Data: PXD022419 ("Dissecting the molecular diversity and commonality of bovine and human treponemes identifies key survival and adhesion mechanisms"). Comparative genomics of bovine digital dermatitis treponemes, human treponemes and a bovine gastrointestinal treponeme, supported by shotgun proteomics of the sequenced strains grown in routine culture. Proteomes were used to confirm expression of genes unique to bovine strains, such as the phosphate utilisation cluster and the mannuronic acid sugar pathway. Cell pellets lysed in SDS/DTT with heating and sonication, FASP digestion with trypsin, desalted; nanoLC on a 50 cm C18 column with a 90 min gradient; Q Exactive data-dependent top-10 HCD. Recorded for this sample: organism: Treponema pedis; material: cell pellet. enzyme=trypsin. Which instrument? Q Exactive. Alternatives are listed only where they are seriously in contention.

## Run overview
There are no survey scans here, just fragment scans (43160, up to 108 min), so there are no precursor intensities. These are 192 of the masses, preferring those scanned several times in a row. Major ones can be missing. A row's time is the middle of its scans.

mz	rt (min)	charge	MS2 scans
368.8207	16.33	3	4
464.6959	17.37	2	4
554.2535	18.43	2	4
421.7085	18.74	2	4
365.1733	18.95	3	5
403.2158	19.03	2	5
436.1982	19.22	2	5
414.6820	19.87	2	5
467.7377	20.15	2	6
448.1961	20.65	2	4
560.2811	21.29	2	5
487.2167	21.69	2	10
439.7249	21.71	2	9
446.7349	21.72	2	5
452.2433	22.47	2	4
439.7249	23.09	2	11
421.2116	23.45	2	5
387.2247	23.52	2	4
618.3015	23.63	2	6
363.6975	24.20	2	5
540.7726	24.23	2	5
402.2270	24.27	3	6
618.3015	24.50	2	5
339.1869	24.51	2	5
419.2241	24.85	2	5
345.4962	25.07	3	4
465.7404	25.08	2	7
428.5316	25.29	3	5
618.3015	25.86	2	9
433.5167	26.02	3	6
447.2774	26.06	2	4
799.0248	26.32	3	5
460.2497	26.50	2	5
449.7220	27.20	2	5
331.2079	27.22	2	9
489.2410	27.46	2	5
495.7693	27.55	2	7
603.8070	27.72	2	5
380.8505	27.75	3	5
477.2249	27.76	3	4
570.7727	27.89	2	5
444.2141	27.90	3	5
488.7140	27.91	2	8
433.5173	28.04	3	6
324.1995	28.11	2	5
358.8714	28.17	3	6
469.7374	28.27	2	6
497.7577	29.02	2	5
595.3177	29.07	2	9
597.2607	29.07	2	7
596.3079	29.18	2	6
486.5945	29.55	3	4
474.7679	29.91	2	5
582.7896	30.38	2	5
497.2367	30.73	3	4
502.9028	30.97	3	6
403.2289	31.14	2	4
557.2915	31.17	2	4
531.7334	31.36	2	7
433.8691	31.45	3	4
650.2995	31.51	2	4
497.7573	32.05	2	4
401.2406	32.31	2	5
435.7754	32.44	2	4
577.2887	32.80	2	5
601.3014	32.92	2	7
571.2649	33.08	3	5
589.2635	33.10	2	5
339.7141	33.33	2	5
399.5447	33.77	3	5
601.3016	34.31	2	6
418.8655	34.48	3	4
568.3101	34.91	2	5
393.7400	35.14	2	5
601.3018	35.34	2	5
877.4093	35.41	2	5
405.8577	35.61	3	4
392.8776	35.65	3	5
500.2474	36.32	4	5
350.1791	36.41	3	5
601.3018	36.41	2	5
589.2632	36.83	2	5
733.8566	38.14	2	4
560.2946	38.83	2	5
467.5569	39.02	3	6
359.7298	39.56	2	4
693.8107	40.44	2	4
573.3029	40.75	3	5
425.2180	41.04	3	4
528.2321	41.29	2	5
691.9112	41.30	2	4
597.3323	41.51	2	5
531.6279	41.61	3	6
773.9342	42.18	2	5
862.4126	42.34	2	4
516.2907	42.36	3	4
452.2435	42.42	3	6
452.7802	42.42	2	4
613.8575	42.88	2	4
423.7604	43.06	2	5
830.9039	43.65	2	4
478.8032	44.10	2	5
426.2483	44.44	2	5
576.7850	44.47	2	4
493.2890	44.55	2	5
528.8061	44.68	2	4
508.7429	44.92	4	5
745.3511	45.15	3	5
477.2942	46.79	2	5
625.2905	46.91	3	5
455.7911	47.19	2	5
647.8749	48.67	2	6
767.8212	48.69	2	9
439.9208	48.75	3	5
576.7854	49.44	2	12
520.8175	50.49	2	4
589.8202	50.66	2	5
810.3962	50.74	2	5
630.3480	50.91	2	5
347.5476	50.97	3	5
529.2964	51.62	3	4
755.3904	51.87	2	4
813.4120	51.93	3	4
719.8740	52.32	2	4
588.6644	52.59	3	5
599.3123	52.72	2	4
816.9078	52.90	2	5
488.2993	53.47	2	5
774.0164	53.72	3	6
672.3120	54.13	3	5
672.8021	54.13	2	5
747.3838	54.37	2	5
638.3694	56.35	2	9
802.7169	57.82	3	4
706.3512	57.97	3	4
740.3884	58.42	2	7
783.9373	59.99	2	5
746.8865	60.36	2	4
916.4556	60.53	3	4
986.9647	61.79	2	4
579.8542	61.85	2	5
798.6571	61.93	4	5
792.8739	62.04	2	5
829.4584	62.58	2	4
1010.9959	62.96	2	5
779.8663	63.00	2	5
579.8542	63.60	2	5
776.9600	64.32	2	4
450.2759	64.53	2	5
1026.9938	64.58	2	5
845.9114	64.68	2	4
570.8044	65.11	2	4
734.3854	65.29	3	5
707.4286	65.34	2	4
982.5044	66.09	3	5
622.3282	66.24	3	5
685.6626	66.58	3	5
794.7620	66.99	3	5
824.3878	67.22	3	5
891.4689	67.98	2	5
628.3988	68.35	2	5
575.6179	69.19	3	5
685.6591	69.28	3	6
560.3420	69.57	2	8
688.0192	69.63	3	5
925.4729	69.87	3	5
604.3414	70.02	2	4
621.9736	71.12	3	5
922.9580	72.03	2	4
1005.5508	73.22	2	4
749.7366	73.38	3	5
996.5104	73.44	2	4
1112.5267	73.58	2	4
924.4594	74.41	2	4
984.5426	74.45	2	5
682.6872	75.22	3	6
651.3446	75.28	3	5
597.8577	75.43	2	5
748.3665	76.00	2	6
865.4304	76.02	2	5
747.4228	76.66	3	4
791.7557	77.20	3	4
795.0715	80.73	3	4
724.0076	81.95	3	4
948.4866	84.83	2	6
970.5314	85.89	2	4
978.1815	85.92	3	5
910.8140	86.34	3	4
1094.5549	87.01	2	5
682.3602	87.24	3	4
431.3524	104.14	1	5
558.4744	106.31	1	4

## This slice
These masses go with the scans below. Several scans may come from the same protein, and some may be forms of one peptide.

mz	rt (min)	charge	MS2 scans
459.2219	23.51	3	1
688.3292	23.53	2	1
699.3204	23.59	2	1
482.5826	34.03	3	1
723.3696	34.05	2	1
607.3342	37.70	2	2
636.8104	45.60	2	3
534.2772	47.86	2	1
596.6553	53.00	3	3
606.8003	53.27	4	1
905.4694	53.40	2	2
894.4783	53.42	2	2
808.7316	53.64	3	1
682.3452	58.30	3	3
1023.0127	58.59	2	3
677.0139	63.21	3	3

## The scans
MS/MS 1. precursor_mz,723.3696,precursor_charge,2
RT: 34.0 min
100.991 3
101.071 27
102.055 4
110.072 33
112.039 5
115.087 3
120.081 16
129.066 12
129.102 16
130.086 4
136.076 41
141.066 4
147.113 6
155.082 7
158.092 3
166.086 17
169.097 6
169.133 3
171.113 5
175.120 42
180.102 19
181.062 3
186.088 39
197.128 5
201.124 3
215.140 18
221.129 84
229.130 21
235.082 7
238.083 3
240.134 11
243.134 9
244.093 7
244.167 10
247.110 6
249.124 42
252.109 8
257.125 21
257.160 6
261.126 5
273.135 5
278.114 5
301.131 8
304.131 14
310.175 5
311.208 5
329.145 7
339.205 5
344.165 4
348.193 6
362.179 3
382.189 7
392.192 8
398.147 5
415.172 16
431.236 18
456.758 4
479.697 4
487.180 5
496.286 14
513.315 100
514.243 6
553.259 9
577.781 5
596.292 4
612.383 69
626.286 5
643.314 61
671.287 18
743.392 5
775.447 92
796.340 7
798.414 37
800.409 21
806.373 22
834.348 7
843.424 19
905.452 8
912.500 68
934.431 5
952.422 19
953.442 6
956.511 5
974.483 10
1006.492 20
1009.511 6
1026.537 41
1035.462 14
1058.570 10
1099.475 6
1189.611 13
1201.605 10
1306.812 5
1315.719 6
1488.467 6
What each peak is:
- y1, 175.120
- y5, 513.315
- y6, 612.383
- y7, 775.447
- y8, 912.500
- y8^2, 456.758
- y9, 1026.537
- y10, 1189.611
- b2, 129.066
- b3, 186.088
- b4, 257.125
- b7, 671.287
- b8, 834.348
- y2-NH3, 257.160
- y5-NH3, 496.286
- y9-NH3, 1009.511
- b12-H2O^2, 577.781
- a2, 101.071
- a3, 158.092
- a4, 229.130
- internal-PA, 169.097
- internal-VP-CO, 169.133
- internal-AV, 171.113
- internal-VP, 197.128
- internal-PAA, 240.134
- internal-NH, 252.109
- internal-HY-CO, 273.135
- internal-YN, 278.114
- internal-HY, 301.131
- internal-VPAA, 339.205
- internal-YNH, 415.172
- internal-NHYV, 514.243
- immonium H, 110.072
- immonium Y, 136.076
Putative peptide: GAGAYNHYVPAAVR (very strong, 99%)
From: Glycine dehydrogenase subunit 1 (gcvP1, S5ZVJ8, Treponema pedis)

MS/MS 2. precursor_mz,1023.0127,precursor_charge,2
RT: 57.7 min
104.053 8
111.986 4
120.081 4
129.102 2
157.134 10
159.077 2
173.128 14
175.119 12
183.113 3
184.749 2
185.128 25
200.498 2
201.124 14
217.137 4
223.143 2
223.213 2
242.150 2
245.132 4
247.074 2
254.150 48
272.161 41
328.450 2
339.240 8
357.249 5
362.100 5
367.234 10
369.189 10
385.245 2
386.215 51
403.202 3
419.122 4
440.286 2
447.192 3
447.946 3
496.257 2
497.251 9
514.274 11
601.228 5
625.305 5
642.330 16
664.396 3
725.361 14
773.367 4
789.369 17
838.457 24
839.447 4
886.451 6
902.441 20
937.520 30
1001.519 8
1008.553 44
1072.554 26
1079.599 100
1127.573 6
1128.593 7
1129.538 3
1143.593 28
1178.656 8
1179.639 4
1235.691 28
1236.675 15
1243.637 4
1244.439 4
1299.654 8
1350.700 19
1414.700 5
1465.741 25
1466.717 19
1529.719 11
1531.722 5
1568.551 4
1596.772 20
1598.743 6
What each peak is:
- y1, 175.119
- y3, 386.215
- y4, 514.274
- y5, 642.330
- y6, 789.369
- y8, 1001.519
- y9, 1072.554
- y13, 1414.700
- b2, 185.128
- b3, 272.161
- b4, 385.245
- y3-NH3, 369.189
- y4-NH3, 497.251
- y5-NH3, 625.305
- y7-CH4SO, 838.457
- y8-CH4SO, 937.520
- y9-CH4SO, 1008.553
- y10-CH4SO, 1079.599
- y11-CH4SO, 1178.656
- y12-CH4SO, 1235.691
- y14-CH4SO, 1465.741
- y15-CH4SO, 1596.772
- b3-H2O, 254.150
- b4-H2O, 367.234
- a2, 157.134
- a4, 357.249
- internal-AS, 159.077
- internal-SL-CO, 173.128
- internal-SL-H2O, 183.113
- internal-SL, 201.124
- internal-LM-CO, 217.137
- internal-VAA, 242.150
- internal-LM, 245.132
- internal-MD, 247.074
- internal-MDD, 362.100
- internal-ASLM, 403.202
- internal-MDDG, 419.122
- internal-SLMD, 447.192
- immonium M, 104.053
Putative peptide: IASLMDDGVAAVIM[Oxidation]QQPNR (very strong, 99%)
From: Glycine dehydrogenase subunit 1 (gcvP1, S5ZVJ8, Treponema pedis)

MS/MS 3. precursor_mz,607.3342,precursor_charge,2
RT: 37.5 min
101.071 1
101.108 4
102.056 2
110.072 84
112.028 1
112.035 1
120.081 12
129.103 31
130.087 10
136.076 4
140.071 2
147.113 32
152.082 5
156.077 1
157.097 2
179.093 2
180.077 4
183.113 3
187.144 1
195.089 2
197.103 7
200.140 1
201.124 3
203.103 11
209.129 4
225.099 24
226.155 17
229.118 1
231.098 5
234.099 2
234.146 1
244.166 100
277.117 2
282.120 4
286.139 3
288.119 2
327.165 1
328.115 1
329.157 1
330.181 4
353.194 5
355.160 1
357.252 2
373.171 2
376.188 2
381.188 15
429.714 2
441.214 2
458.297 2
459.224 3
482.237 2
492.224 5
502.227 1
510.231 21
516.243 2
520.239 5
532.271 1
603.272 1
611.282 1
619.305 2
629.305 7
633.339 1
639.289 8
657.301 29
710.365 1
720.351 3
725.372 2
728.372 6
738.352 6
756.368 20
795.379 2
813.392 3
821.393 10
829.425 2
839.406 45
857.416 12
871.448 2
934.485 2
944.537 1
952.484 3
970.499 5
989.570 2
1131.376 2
What each peak is:
- y1, 147.113
- y2, 244.166
- y3, 357.252
- y4, 458.297
- y9, 989.570
- b2, 225.099
- b3, 282.120
- b4, 381.188
- b5, 510.231
- b6, 657.301
- b6^2, 329.157
- b7, 756.368
- b8, 857.416
- b9, 970.499
- y1-H2O, 129.103
- y1-NH3, 130.087
- y2-H2O, 226.155
- b5-H2O, 492.224
- b6-H2O, 639.289
- b7-H2O, 738.352
- b8-H2O, 839.406
- b9-H2O, 952.484
- a2, 197.103
- a4, 353.194
- a5, 482.237
- a6, 629.305
- a7, 728.372
- a8, 829.425
- internal-GV, 157.097
- internal-VT-H2O, 183.113
- internal-VT, 201.124
- internal-VE, 229.118
- internal-EF, 277.117
- internal-GVE, 286.139
- internal-SGVE, 373.171
- internal-VEF, 376.188
- immonium K, 101.108
- immonium E, 102.056
- immonium H, 110.072
- immonium F, 120.081
Putative peptide: HSGVEFVTIPK (very strong, 99%)
From: Glycine dehydrogenase subunit 1 (gcvP1, S5ZVJ8, Treponema pedis)

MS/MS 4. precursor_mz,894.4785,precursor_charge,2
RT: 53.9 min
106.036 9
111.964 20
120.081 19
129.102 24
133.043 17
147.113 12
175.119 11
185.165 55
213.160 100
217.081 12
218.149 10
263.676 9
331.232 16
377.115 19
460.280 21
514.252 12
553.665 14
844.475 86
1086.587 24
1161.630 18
What each peak is:
- y1, 147.113
- y2, 218.149
- y3, 331.232
- y4, 460.280
- y8, 844.475
- y10, 1086.587
- b2, 213.160
- y1-H2O, 129.102
- a2, 185.165
- internal-SE, 217.081
- internal-SEC[Carbamidomethyl], 377.115
- internal-PSSIE, 514.252
- immonium C(cam), 133.043
Putative peptide: VLISEC[Carbamidomethyl]IEPSSIEIAK (strong, 90%)
From: Glycine dehydrogenase subunit 1 (gcvP1, S5ZVJ8, Treponema pedis)

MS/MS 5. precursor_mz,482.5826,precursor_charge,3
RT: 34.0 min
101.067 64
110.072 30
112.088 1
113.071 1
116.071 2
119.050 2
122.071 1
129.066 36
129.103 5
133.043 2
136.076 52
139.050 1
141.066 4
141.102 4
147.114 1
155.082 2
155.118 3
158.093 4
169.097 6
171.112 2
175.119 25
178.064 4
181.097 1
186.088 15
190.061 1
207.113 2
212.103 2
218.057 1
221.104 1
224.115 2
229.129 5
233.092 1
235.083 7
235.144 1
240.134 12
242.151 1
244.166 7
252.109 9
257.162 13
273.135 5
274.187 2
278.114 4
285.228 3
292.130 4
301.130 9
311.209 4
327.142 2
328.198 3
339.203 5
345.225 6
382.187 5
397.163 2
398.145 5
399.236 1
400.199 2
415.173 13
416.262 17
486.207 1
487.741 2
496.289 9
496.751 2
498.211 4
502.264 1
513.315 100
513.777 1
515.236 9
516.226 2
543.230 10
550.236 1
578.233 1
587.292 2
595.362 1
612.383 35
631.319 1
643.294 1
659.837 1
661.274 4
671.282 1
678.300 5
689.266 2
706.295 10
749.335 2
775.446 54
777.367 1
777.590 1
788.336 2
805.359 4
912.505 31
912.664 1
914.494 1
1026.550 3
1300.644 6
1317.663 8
Same neutral mass as scan 1, at another charge and at about the same time. Shared peaks include scan 1's b2, b3, y1, y5, y6, y7, y8 and y9.
What each peak is:
- y1, 175.119
- y2, 274.187
- y3, 345.225
- y4, 416.262
- y5, 513.315
- y5^2, 257.162
- y6, 612.383
- y7, 775.446
- y8, 912.505
- y9, 1026.550
- y9^2, 513.777
- y12, 1317.663
- b2, 129.066
- b3, 186.088
- y3-NH3, 328.198
- y4-NH3, 399.236
- y5-NH3, 496.289
- y6-NH3, 595.362
- y12-NH3, 1300.644
- b6-H2O, 516.226
- b7-H2O^2, 327.142
- a3, 158.093
- internal-PA-CO, 141.102
- internal-PA, 169.097
- internal-AV, 171.112
- internal-NH-CO, 224.115
- internal-PAA, 240.134
- internal-AAV, 242.151
- internal-NH, 252.109
- internal-HY-CO, 273.135
- internal-YN, 278.114
- internal-GAY, 292.130
- internal-HY, 301.130
- internal-VPAA, 339.203
- internal-HYV, 400.199
- internal-YNH, 415.173
- internal-AYNH, 486.207
- internal-YNHY, 578.233
- immonium H, 110.072
- immonium R-NH3, 112.088
- immonium Y, 136.076
Putative peptide: GAGAYNHYVPAAVR (very strong, 99%)
From: Glycine dehydrogenase subunit 1 (gcvP1, S5ZVJ8, Treponema pedis)

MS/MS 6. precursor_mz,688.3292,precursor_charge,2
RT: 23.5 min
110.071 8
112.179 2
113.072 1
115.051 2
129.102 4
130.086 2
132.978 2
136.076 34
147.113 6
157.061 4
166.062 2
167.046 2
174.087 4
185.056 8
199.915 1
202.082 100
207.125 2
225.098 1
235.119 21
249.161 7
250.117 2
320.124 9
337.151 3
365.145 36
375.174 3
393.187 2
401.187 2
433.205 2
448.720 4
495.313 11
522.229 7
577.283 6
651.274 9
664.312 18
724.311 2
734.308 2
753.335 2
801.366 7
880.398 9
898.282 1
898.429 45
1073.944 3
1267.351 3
What each peak is:
- y1, 147.113
- y5, 577.283
- y6, 664.312
- y7, 801.366
- y7^2, 401.187
- y8, 898.429
- b2, 202.082
- b3, 365.145
- y1-H2O, 129.102
- y1-NH3, 130.086
- b2-NH3, 185.056
- a2, 174.087
- a3, 337.151
- internal-PH-CO, 207.125
- internal-HS, 225.098
- internal-PH, 235.119
- internal-PHSA, 393.187
- internal-PHSAE, 522.229
- internal-PHSAEE, 651.274
- immonium H, 110.071
- immonium Y, 136.076
Putative peptide: SNYIPHSAEETK (very strong, 99%)
From: Glycine dehydrogenase subunit 1 (gcvP1, S5ZVJ8, Treponema pedis)

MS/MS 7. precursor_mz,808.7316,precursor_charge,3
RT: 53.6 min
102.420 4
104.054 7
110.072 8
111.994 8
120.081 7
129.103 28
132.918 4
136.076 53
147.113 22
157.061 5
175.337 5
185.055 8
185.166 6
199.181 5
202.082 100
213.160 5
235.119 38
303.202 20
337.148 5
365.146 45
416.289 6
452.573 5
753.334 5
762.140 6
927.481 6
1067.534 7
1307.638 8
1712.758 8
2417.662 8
Compared with scan 6, this peptide measures about 1048.53 Da heavier. The peaks in common include that scan's b2, b3 and y1.
What each peak is:
- y1, 147.113
- y3, 303.202
- y4, 416.289
- b2, 202.082
- b3, 365.146
- y1-H2O, 129.103
- b2-NH3, 185.055
- a3, 337.148
- internal-PH, 235.119
- immonium M, 104.054
- immonium H, 110.072
- immonium Y, 136.076
Putative peptide: SNYIPHSAEETKEMLDYIGVK (strong, 90%)
From: Glycine dehydrogenase subunit 1 (gcvP1, S5ZVJ8, Treponema pedis)

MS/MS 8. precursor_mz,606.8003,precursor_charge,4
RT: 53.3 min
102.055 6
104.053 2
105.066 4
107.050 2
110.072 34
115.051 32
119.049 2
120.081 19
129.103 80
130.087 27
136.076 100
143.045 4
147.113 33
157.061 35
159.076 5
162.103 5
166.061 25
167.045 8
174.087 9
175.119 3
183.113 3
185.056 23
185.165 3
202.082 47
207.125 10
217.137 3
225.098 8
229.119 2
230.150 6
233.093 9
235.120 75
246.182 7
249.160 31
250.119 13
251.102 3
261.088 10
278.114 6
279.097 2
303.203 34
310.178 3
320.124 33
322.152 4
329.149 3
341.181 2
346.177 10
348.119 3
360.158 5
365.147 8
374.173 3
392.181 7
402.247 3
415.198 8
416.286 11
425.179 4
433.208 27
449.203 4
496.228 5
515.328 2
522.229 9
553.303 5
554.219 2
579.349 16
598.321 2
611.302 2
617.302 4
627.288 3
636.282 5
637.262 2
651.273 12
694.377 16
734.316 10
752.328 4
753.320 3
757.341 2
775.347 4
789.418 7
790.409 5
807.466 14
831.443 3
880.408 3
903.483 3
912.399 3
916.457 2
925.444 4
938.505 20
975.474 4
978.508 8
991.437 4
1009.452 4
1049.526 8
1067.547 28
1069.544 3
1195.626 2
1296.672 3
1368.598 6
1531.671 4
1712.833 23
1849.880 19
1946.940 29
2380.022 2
The same neutral mass as scan 7, at another charge and at about the same time. Recurring here: scan 7's b2, b3, y1, y3 and y4.
What each peak is:
- y1, 147.113
- y2, 246.182
- y3, 303.203
- y4, 416.286
- y5, 579.349
- y6, 694.377
- y7, 807.466
- y8, 938.505
- y9, 1067.547
- y10, 1195.626
- y10^2, 598.321
- y11, 1296.672
- y15, 1712.833
- y16, 1849.880
- y16^2, 925.444
- y16^3, 617.302
- y17, 1946.940
- b2, 202.082
- b3, 365.147
- b13^3, 496.228
- y1-H2O, 129.103
- y1-NH3, 130.087
- y9-H2O, 1049.526
- y16-H2O^2, 916.457
- b2-NH3, 185.056
- b3-NH3, 348.119
- a2, 174.087
- internal-SA, 159.076
- internal-PH-CO, 207.125
- internal-HS, 225.098
- internal-LD, 229.119
- internal-TK, 230.150
- internal-EM-CO, 233.093
- internal-PH, 235.120
- internal-NY-CO, 250.119
- internal-DY-CO, 251.102
- internal-EM, 261.088
- internal-NY, 278.114
- internal-DY, 279.097
- internal-PHS, 322.152
- internal-MLD, 360.158
- internal-EML, 374.173
- internal-LDY, 392.181
- internal-HSAE, 425.179
- internal-DYIG, 449.203
- internal-PHSAE, 522.229
- internal-PHSAEE, 651.273
- immonium E, 102.055
- immonium M, 104.053
- immonium H, 110.072
- immonium Y, 136.076
Putative peptide: SNYIPHSAEETKEMLDYIGVK (very strong, 99%)
From: Glycine dehydrogenase subunit 1 (gcvP1, S5ZVJ8, Treponema pedis)

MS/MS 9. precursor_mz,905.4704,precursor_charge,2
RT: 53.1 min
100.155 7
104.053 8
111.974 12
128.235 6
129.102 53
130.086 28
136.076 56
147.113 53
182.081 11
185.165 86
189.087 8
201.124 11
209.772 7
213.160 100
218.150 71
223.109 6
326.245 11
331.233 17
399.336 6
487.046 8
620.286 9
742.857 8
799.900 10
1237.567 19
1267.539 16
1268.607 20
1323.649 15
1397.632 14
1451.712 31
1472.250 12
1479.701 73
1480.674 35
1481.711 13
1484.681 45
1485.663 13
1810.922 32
Compared with scan 4, this peptide measures about 21.98 Da heavier. Shared peaks include that scan's b2, y1, y2 and y3.
What each peak is:
- y1, 147.113
- y2, 218.150
- y3, 331.233
- y11, 1268.607
- y12, 1397.632
- y13, 1484.681
- y13^2, 742.857
- b2, 213.160
- b3, 326.245
- b11, 1237.567
- b13, 1479.701
- y1-H2O, 129.102
- y1-NH3, 130.086
- y2-NH3, 201.124
- a2, 185.165
- a13, 1451.712
Putative peptide: VLISEC[Carbamidomethyl]IEPSSIEIAK and a sodium ion in place of a proton (+21.982 Da), position not fixed by the fragments (strong, 90%)
From: Glycine dehydrogenase subunit 1 (gcvP1, S5ZVJ8, Treponema pedis)

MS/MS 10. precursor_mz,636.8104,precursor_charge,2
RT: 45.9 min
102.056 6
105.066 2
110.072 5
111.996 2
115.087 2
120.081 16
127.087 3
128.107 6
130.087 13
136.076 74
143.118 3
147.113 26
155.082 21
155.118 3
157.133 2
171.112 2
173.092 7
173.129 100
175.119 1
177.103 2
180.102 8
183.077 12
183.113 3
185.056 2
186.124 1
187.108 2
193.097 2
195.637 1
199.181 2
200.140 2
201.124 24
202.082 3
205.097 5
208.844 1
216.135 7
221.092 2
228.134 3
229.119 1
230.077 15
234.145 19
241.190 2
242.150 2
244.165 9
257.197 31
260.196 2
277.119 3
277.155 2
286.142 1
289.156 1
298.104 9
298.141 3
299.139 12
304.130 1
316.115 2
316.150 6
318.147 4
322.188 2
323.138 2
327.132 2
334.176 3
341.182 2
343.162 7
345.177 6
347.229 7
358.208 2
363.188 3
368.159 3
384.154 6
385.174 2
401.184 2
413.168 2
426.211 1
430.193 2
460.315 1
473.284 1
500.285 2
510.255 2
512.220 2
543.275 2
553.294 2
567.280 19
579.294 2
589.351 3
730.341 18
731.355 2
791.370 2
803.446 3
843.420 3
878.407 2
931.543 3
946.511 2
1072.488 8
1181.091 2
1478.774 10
What each peak is:
- y1, 147.113
- y2, 234.145
- y3, 363.188
- y4, 510.255
- y5, 567.280
- y6, 730.341
- y7, 843.420
- y9, 1072.488
- b2, 201.124
- b3, 316.150
- b4, 430.193
- b5, 543.275
- y1-NH3, 130.087
- y2-H2O, 216.135
- y3-H2O, 345.177
- b2-H2O, 183.113
- b3-H2O, 298.141
- b4-NH3, 413.168
- a2, 173.129
- internal-GF-CO, 177.103
- internal-YG-CO, 193.097
- internal-NL-CO, 200.140
- internal-DN-CO, 202.082
- internal-GF, 205.097
- internal-YG, 221.092
- internal-NL, 228.134
- internal-ID, 229.119
- internal-DN, 230.077
- internal-FE, 277.119
- internal-LY, 277.155
- internal-LYG, 334.176
- internal-IDN, 343.162
- internal-YGF, 368.159
- immonium E, 102.056
- immonium F, 120.081
- immonium Y, 136.076
Putative peptide: SIDNLYGFESK (very strong, 99%)
From: Glycine dehydrogenase subunit 1 (gcvP1, S5ZVJ8, Treponema pedis)

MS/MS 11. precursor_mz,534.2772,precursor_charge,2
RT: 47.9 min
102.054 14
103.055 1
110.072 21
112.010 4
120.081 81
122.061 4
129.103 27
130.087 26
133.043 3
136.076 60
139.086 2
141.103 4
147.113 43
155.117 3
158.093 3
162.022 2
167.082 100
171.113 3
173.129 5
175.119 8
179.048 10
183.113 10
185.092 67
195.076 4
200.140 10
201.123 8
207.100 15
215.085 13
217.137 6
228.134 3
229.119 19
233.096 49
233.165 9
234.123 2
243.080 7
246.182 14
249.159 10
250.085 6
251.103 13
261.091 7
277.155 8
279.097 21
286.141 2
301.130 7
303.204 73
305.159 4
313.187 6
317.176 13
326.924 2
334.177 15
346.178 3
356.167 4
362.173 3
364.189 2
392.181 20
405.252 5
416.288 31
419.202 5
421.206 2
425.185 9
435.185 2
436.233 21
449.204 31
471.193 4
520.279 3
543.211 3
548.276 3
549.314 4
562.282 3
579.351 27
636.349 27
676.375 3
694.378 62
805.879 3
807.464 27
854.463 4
Compared with scan 8, this peptide measures about 1356.63 Da lighter. The peaks in common include that scan's y1, y2, y3, y4, y5, y6 and y7.
What each peak is:
- y1, 147.113
- y2, 246.182
- y3, 303.204
- y4, 416.288
- y5, 579.351
- y6, 694.378
- y7, 807.464
- b2, 261.091
- y1-H2O, 129.103
- y1-NH3, 130.087
- y6-H2O, 676.375
- b2-H2O, 243.080
- b3-H2O, 356.167
- b4-H2O, 471.193
- a1, 102.054
- a2, 233.096
- a3, 346.178
- internal-YIG, 334.177
- internal-LDY, 392.181
- internal-DYIG, 449.204
- immonium Y, 136.076
Putative peptide: EMLDYIGVK (very strong, 99%)
From: Glycine dehydrogenase subunit 1 (gcvP1, S5ZVJ8, Treponema pedis)

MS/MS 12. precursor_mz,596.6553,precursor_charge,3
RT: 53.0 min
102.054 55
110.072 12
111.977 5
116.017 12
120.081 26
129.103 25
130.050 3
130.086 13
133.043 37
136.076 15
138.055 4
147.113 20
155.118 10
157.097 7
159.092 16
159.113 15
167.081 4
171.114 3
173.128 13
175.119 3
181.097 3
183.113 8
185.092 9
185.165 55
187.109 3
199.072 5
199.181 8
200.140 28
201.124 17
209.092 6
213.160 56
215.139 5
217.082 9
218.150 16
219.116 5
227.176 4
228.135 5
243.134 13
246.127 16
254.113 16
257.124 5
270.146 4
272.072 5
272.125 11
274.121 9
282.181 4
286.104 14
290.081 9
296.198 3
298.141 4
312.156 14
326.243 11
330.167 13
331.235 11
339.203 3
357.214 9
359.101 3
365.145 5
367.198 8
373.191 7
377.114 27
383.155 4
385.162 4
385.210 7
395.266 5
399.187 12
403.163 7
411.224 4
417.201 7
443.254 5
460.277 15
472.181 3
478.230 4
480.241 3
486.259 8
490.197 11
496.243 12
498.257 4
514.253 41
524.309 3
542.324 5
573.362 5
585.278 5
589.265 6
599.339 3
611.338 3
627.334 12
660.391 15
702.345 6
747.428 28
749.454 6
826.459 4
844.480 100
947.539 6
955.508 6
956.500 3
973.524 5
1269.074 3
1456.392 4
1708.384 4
The same neutral mass as scan 4, in a different charge state. Shared peaks include scan 4's b2, y1, y2, y3, y4 and y8.
What each peak is:
- y1, 147.113
- y2, 218.150
- y3, 331.235
- y4, 460.277
- y5, 573.362
- y6, 660.391
- y7, 747.428
- y8, 844.480
- y9, 973.524
- b2, 213.160
- b3, 326.243
- b5, 542.324
- b6, 702.345
- y1-H2O, 129.103
- y1-NH3, 130.086
- y2-H2O, 200.140
- y2-NH3, 201.124
- y4-NH3, 443.254
- y9-H2O, 955.508
- y9-NH3, 956.500
- b4-H2O, 395.266
- b5-H2O, 524.309
- a2, 185.165
- internal-PSS-H2O, 254.113
- internal-PSS, 272.125
- internal-ISE-H2O, 312.156
- internal-ISE, 330.167
- internal-SEC[Carbamidomethyl]-H2O, 359.101
- internal-SEC[Carbamidomethyl], 377.114
- internal-PSSI, 385.210
- internal-EC[Carbamidomethyl]I, 403.163
- internal-SSIE, 417.201
- internal-ISEC[Carbamidomethyl], 490.197
- internal-PSSIE, 514.253
- internal-PSSIEI, 627.334
- immonium E, 102.054
- immonium C(cam), 133.043
Putative peptide: VLISEC[Carbamidomethyl]IEPSSIEIAK (very strong, 99%)
From: Glycine dehydrogenase subunit 1 (gcvP1, S5ZVJ8, Treponema pedis)

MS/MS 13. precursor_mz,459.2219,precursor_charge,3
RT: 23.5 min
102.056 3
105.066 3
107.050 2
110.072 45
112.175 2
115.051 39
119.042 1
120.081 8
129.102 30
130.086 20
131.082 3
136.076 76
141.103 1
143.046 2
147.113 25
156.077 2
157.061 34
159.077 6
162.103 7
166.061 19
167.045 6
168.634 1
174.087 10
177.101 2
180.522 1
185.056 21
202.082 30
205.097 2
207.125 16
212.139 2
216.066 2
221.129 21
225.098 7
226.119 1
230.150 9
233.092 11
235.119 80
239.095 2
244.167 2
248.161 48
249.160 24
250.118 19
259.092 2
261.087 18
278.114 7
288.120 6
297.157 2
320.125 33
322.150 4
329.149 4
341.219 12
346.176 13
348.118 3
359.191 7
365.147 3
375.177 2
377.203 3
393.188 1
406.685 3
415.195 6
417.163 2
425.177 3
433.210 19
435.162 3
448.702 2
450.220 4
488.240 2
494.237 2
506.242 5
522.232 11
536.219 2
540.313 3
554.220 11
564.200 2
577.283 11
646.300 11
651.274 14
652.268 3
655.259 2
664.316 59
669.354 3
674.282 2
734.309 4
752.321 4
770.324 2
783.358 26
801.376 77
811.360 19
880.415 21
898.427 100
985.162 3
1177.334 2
The same neutral mass as scan 6, in a different charge state and at about the same time. Recurring here: that scan's b2, b3, y1, y5, y6, y7 and y8.
What each peak is:
- y1, 147.113
- y2, 248.161
- y3, 377.203
- y4, 506.242
- y5, 577.283
- y6, 664.316
- y7, 801.376
- y8, 898.427
- b2, 202.082
- b3, 365.147
- y1-H2O, 129.102
- y1-NH3, 130.086
- y2-H2O, 230.150
- y3-H2O, 359.191
- y4-H2O, 488.240
- y6-H2O, 646.300
- y7-H2O, 783.358
- y8-H2O, 880.415
- b2-NH3, 185.056
- b3-NH3, 348.118
- a2, 174.087
- internal-SA-CO, 131.082
- internal-SA, 159.077
- internal-PH-CO, 207.125
- internal-HS, 225.098
- internal-PH, 235.119
- internal-NY-CO, 250.118
- internal-EE, 259.092
- internal-NY, 278.114
- internal-SAE, 288.120
- internal-PHS, 322.150
- internal-PHSA, 393.188
- internal-SAEE, 417.163
- internal-HSAE, 425.177
- internal-PHSAE, 522.232
- internal-PHSAEE, 651.274
- immonium E, 102.056
- immonium H, 110.072
- immonium Y, 136.076
Putative peptide: SNYIPHSAEETK (very strong, 99%)
From: Glycine dehydrogenase subunit 1 (gcvP1, S5ZVJ8, Treponema pedis)

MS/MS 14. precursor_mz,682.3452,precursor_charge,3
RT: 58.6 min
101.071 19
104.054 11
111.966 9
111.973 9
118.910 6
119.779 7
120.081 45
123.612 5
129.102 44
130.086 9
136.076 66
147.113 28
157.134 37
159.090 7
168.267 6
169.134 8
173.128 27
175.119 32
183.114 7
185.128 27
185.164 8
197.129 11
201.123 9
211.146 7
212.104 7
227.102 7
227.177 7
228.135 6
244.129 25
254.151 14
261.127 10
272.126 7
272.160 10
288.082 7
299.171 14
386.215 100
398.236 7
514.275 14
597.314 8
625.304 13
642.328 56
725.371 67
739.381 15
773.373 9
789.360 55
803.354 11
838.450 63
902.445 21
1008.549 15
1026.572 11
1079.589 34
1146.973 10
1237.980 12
Same neutral mass as scan 2, in a different charge state. Recurring here: that scan's b2, b3, y1, y3, y4, y5 and y6.
What each peak is:
- y1, 175.119
- y3, 386.215
- y4, 514.275
- y5, 642.328
- y6, 789.360
- b2, 185.128
- b3, 272.160
- b8, 803.354
- b9, 902.445
- y5-NH3, 625.304
- y6-CH4SO, 725.371
- y7-CH4SO, 838.450
- y10-CH4SO, 1079.589
- b3-H2O, 254.151
- a2, 157.134
- internal-GVA, 228.135
- internal-DGV, 272.126
- internal-DDG, 288.082
- internal-GVAA, 299.171
- immonium Q, 101.071
- immonium M, 104.054
Putative peptide: IASLMDDGVAAVIM[Oxidation]QQPNR (very strong, 99%)
From: Glycine dehydrogenase subunit 1 (gcvP1, S5ZVJ8, Treponema pedis)

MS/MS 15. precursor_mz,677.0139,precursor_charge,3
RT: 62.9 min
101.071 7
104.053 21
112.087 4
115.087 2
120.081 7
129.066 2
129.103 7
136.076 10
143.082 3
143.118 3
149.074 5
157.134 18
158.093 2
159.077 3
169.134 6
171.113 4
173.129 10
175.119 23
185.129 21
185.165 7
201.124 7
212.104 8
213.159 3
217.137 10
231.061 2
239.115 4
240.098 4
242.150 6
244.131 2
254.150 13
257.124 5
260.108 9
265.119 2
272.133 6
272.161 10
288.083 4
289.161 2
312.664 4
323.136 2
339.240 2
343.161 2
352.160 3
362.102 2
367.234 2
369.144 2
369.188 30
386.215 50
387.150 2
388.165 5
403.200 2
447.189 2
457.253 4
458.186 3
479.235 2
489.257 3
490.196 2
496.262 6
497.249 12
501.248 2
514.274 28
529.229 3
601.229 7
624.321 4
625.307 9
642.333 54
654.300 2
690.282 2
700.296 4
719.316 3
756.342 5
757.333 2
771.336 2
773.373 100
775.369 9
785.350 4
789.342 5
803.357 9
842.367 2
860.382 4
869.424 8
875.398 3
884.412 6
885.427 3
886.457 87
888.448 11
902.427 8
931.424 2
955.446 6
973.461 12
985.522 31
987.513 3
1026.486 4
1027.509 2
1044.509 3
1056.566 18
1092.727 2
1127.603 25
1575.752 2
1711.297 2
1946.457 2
Relative to scan 2, the neutral mass is about 15.99 Da lighter. Shared peaks include scan 2's b2, b3, y1, y3, y4 and y5. Shifted by that mass: scan 2's y6 to 773.373, y8 to 985.522, y9 to 1056.566.
What each peak is:
- y1, 175.119
- y2, 289.161
- y3, 386.215
- y4, 514.274
- y5, 642.333
- y6, 773.373
- y7, 886.457
- y8, 985.522
- y9, 1056.566
- y10, 1127.603
- b2, 185.129
- b3, 272.161
- b8, 803.357
- b9, 902.427
- b10, 973.461
- b11, 1044.509
- y1-NH3, 158.093
- y2-NH3, 272.133
- y3-NH3, 369.188
- y4-H2O, 496.262
- y4-NH3, 497.249
- y5-NH3, 625.307
- y6-NH3, 756.342
- y7-NH3, 869.424
- b3-H2O, 254.150
- b4-H2O, 367.234
- b8-H2O, 785.350
- b9-H2O, 884.412
- b10-H2O, 955.446
- b11-H2O, 1026.486
- a2, 157.134
- a8, 775.369
- internal-AA-CO, 115.087
- internal-AA, 143.082
- internal-VA-CO, 143.118
- internal-AS, 159.077
- internal-VA, 171.113
- internal-SL-CO, 173.129
- internal-VI-CO, 185.165
- internal-SL, 201.124
- internal-PN, 212.104
- internal-VI, 213.159
- internal-DD, 231.061
- internal-VAA, 242.150
- internal-QQ, 257.124
- internal-MQ, 260.108
- internal-DDG, 288.083
- internal-DGVA, 343.161
- internal-MDD, 362.102
- internal-DDGV, 387.150
- internal-MQQ, 388.165
- internal-ASLM, 403.200
- internal-SLMD, 447.189
- internal-IMQQ, 501.248
- immonium Q, 101.071
- immonium M, 104.053
- immonium R-NH3, 112.087
Putative peptide: IASLMDDGVAAVIMQQPNR (very strong, 99%)
From: Glycine dehydrogenase subunit 1 (gcvP1, S5ZVJ8, Treponema pedis)

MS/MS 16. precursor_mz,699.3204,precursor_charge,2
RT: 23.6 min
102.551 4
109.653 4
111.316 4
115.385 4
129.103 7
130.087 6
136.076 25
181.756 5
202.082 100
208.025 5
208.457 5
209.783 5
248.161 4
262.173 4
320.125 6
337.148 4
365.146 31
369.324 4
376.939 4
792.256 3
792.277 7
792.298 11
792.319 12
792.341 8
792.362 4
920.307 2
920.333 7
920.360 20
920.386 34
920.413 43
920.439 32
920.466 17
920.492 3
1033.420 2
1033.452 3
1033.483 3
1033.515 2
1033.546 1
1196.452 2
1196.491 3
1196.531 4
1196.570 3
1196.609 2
What each peak is:
- y2, 248.161
- y8, 920.413
- y9, 1033.483
- y10, 1196.570
- b2, 202.082
- b3, 365.146
- y1-H2O, 129.103
- y1-NH3, 130.087
- a3, 337.148
- immonium Y, 136.076
Putative peptide: SNYIPHSAEETK, carrying a sodium ion in place of a proton (+21.982 Da) at an undetermined site (weak, 40%)
From: Glycine dehydrogenase subunit 1 (gcvP1, S5ZVJ8, Treponema pedis), if the peptide is right

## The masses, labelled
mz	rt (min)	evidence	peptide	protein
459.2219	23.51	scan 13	SNYIPHSAEETK	gcvP1
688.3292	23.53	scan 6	SNYIPHSAEETK	gcvP1
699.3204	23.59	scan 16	SNYIPHSAEETK and a sodium ion in place of a proton (+21.982 Da), position not fixed by the fragments (only a guess)	gcvP1, if the peptide is right
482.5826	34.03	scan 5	GAGAYNHYVPAAVR	gcvP1
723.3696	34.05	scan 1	GAGAYNHYVPAAVR	gcvP1
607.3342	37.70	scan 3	HSGVEFVTIPK	gcvP1
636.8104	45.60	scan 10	SIDNLYGFESK	gcvP1
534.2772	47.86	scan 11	EMLDYIGVK	gcvP1
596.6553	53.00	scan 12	VLISEC[Carbamidomethyl]IEPSSIEIAK	gcvP1
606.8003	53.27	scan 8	SNYIPHSAEETKEMLDYIGVK	gcvP1
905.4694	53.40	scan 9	VLISEC[Carbamidomethyl]IEPSSIEIAK plus a sodium ion in place of a proton (+21.982 Da), site not determined	gcvP1
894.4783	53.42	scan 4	VLISEC[Carbamidomethyl]IEPSSIEIAK	gcvP1
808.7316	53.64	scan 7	SNYIPHSAEETKEMLDYIGVK	gcvP1
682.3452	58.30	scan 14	IASLMDDGVAAVIM[Oxidation]QQPNR	gcvP1
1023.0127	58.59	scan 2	IASLMDDGVAAVIM[Oxidation]QQPNR	gcvP1
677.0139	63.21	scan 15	IASLMDDGVAAVIMQQPNR	gcvP1

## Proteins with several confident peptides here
- Scans 1, 2, 3, 4, 5, 6, 7, 8, 9, 10, 11, 12, 13, 14 and 15: 8 peptides of Glycine dehydrogenase subunit 1 (gcvP1, S5ZVJ8, Treponema pedis). These scans cover residues 2-33, 66-79, 148-163, 168-178 and 188-206 of its 431 residues. Scan 16 may belong here too.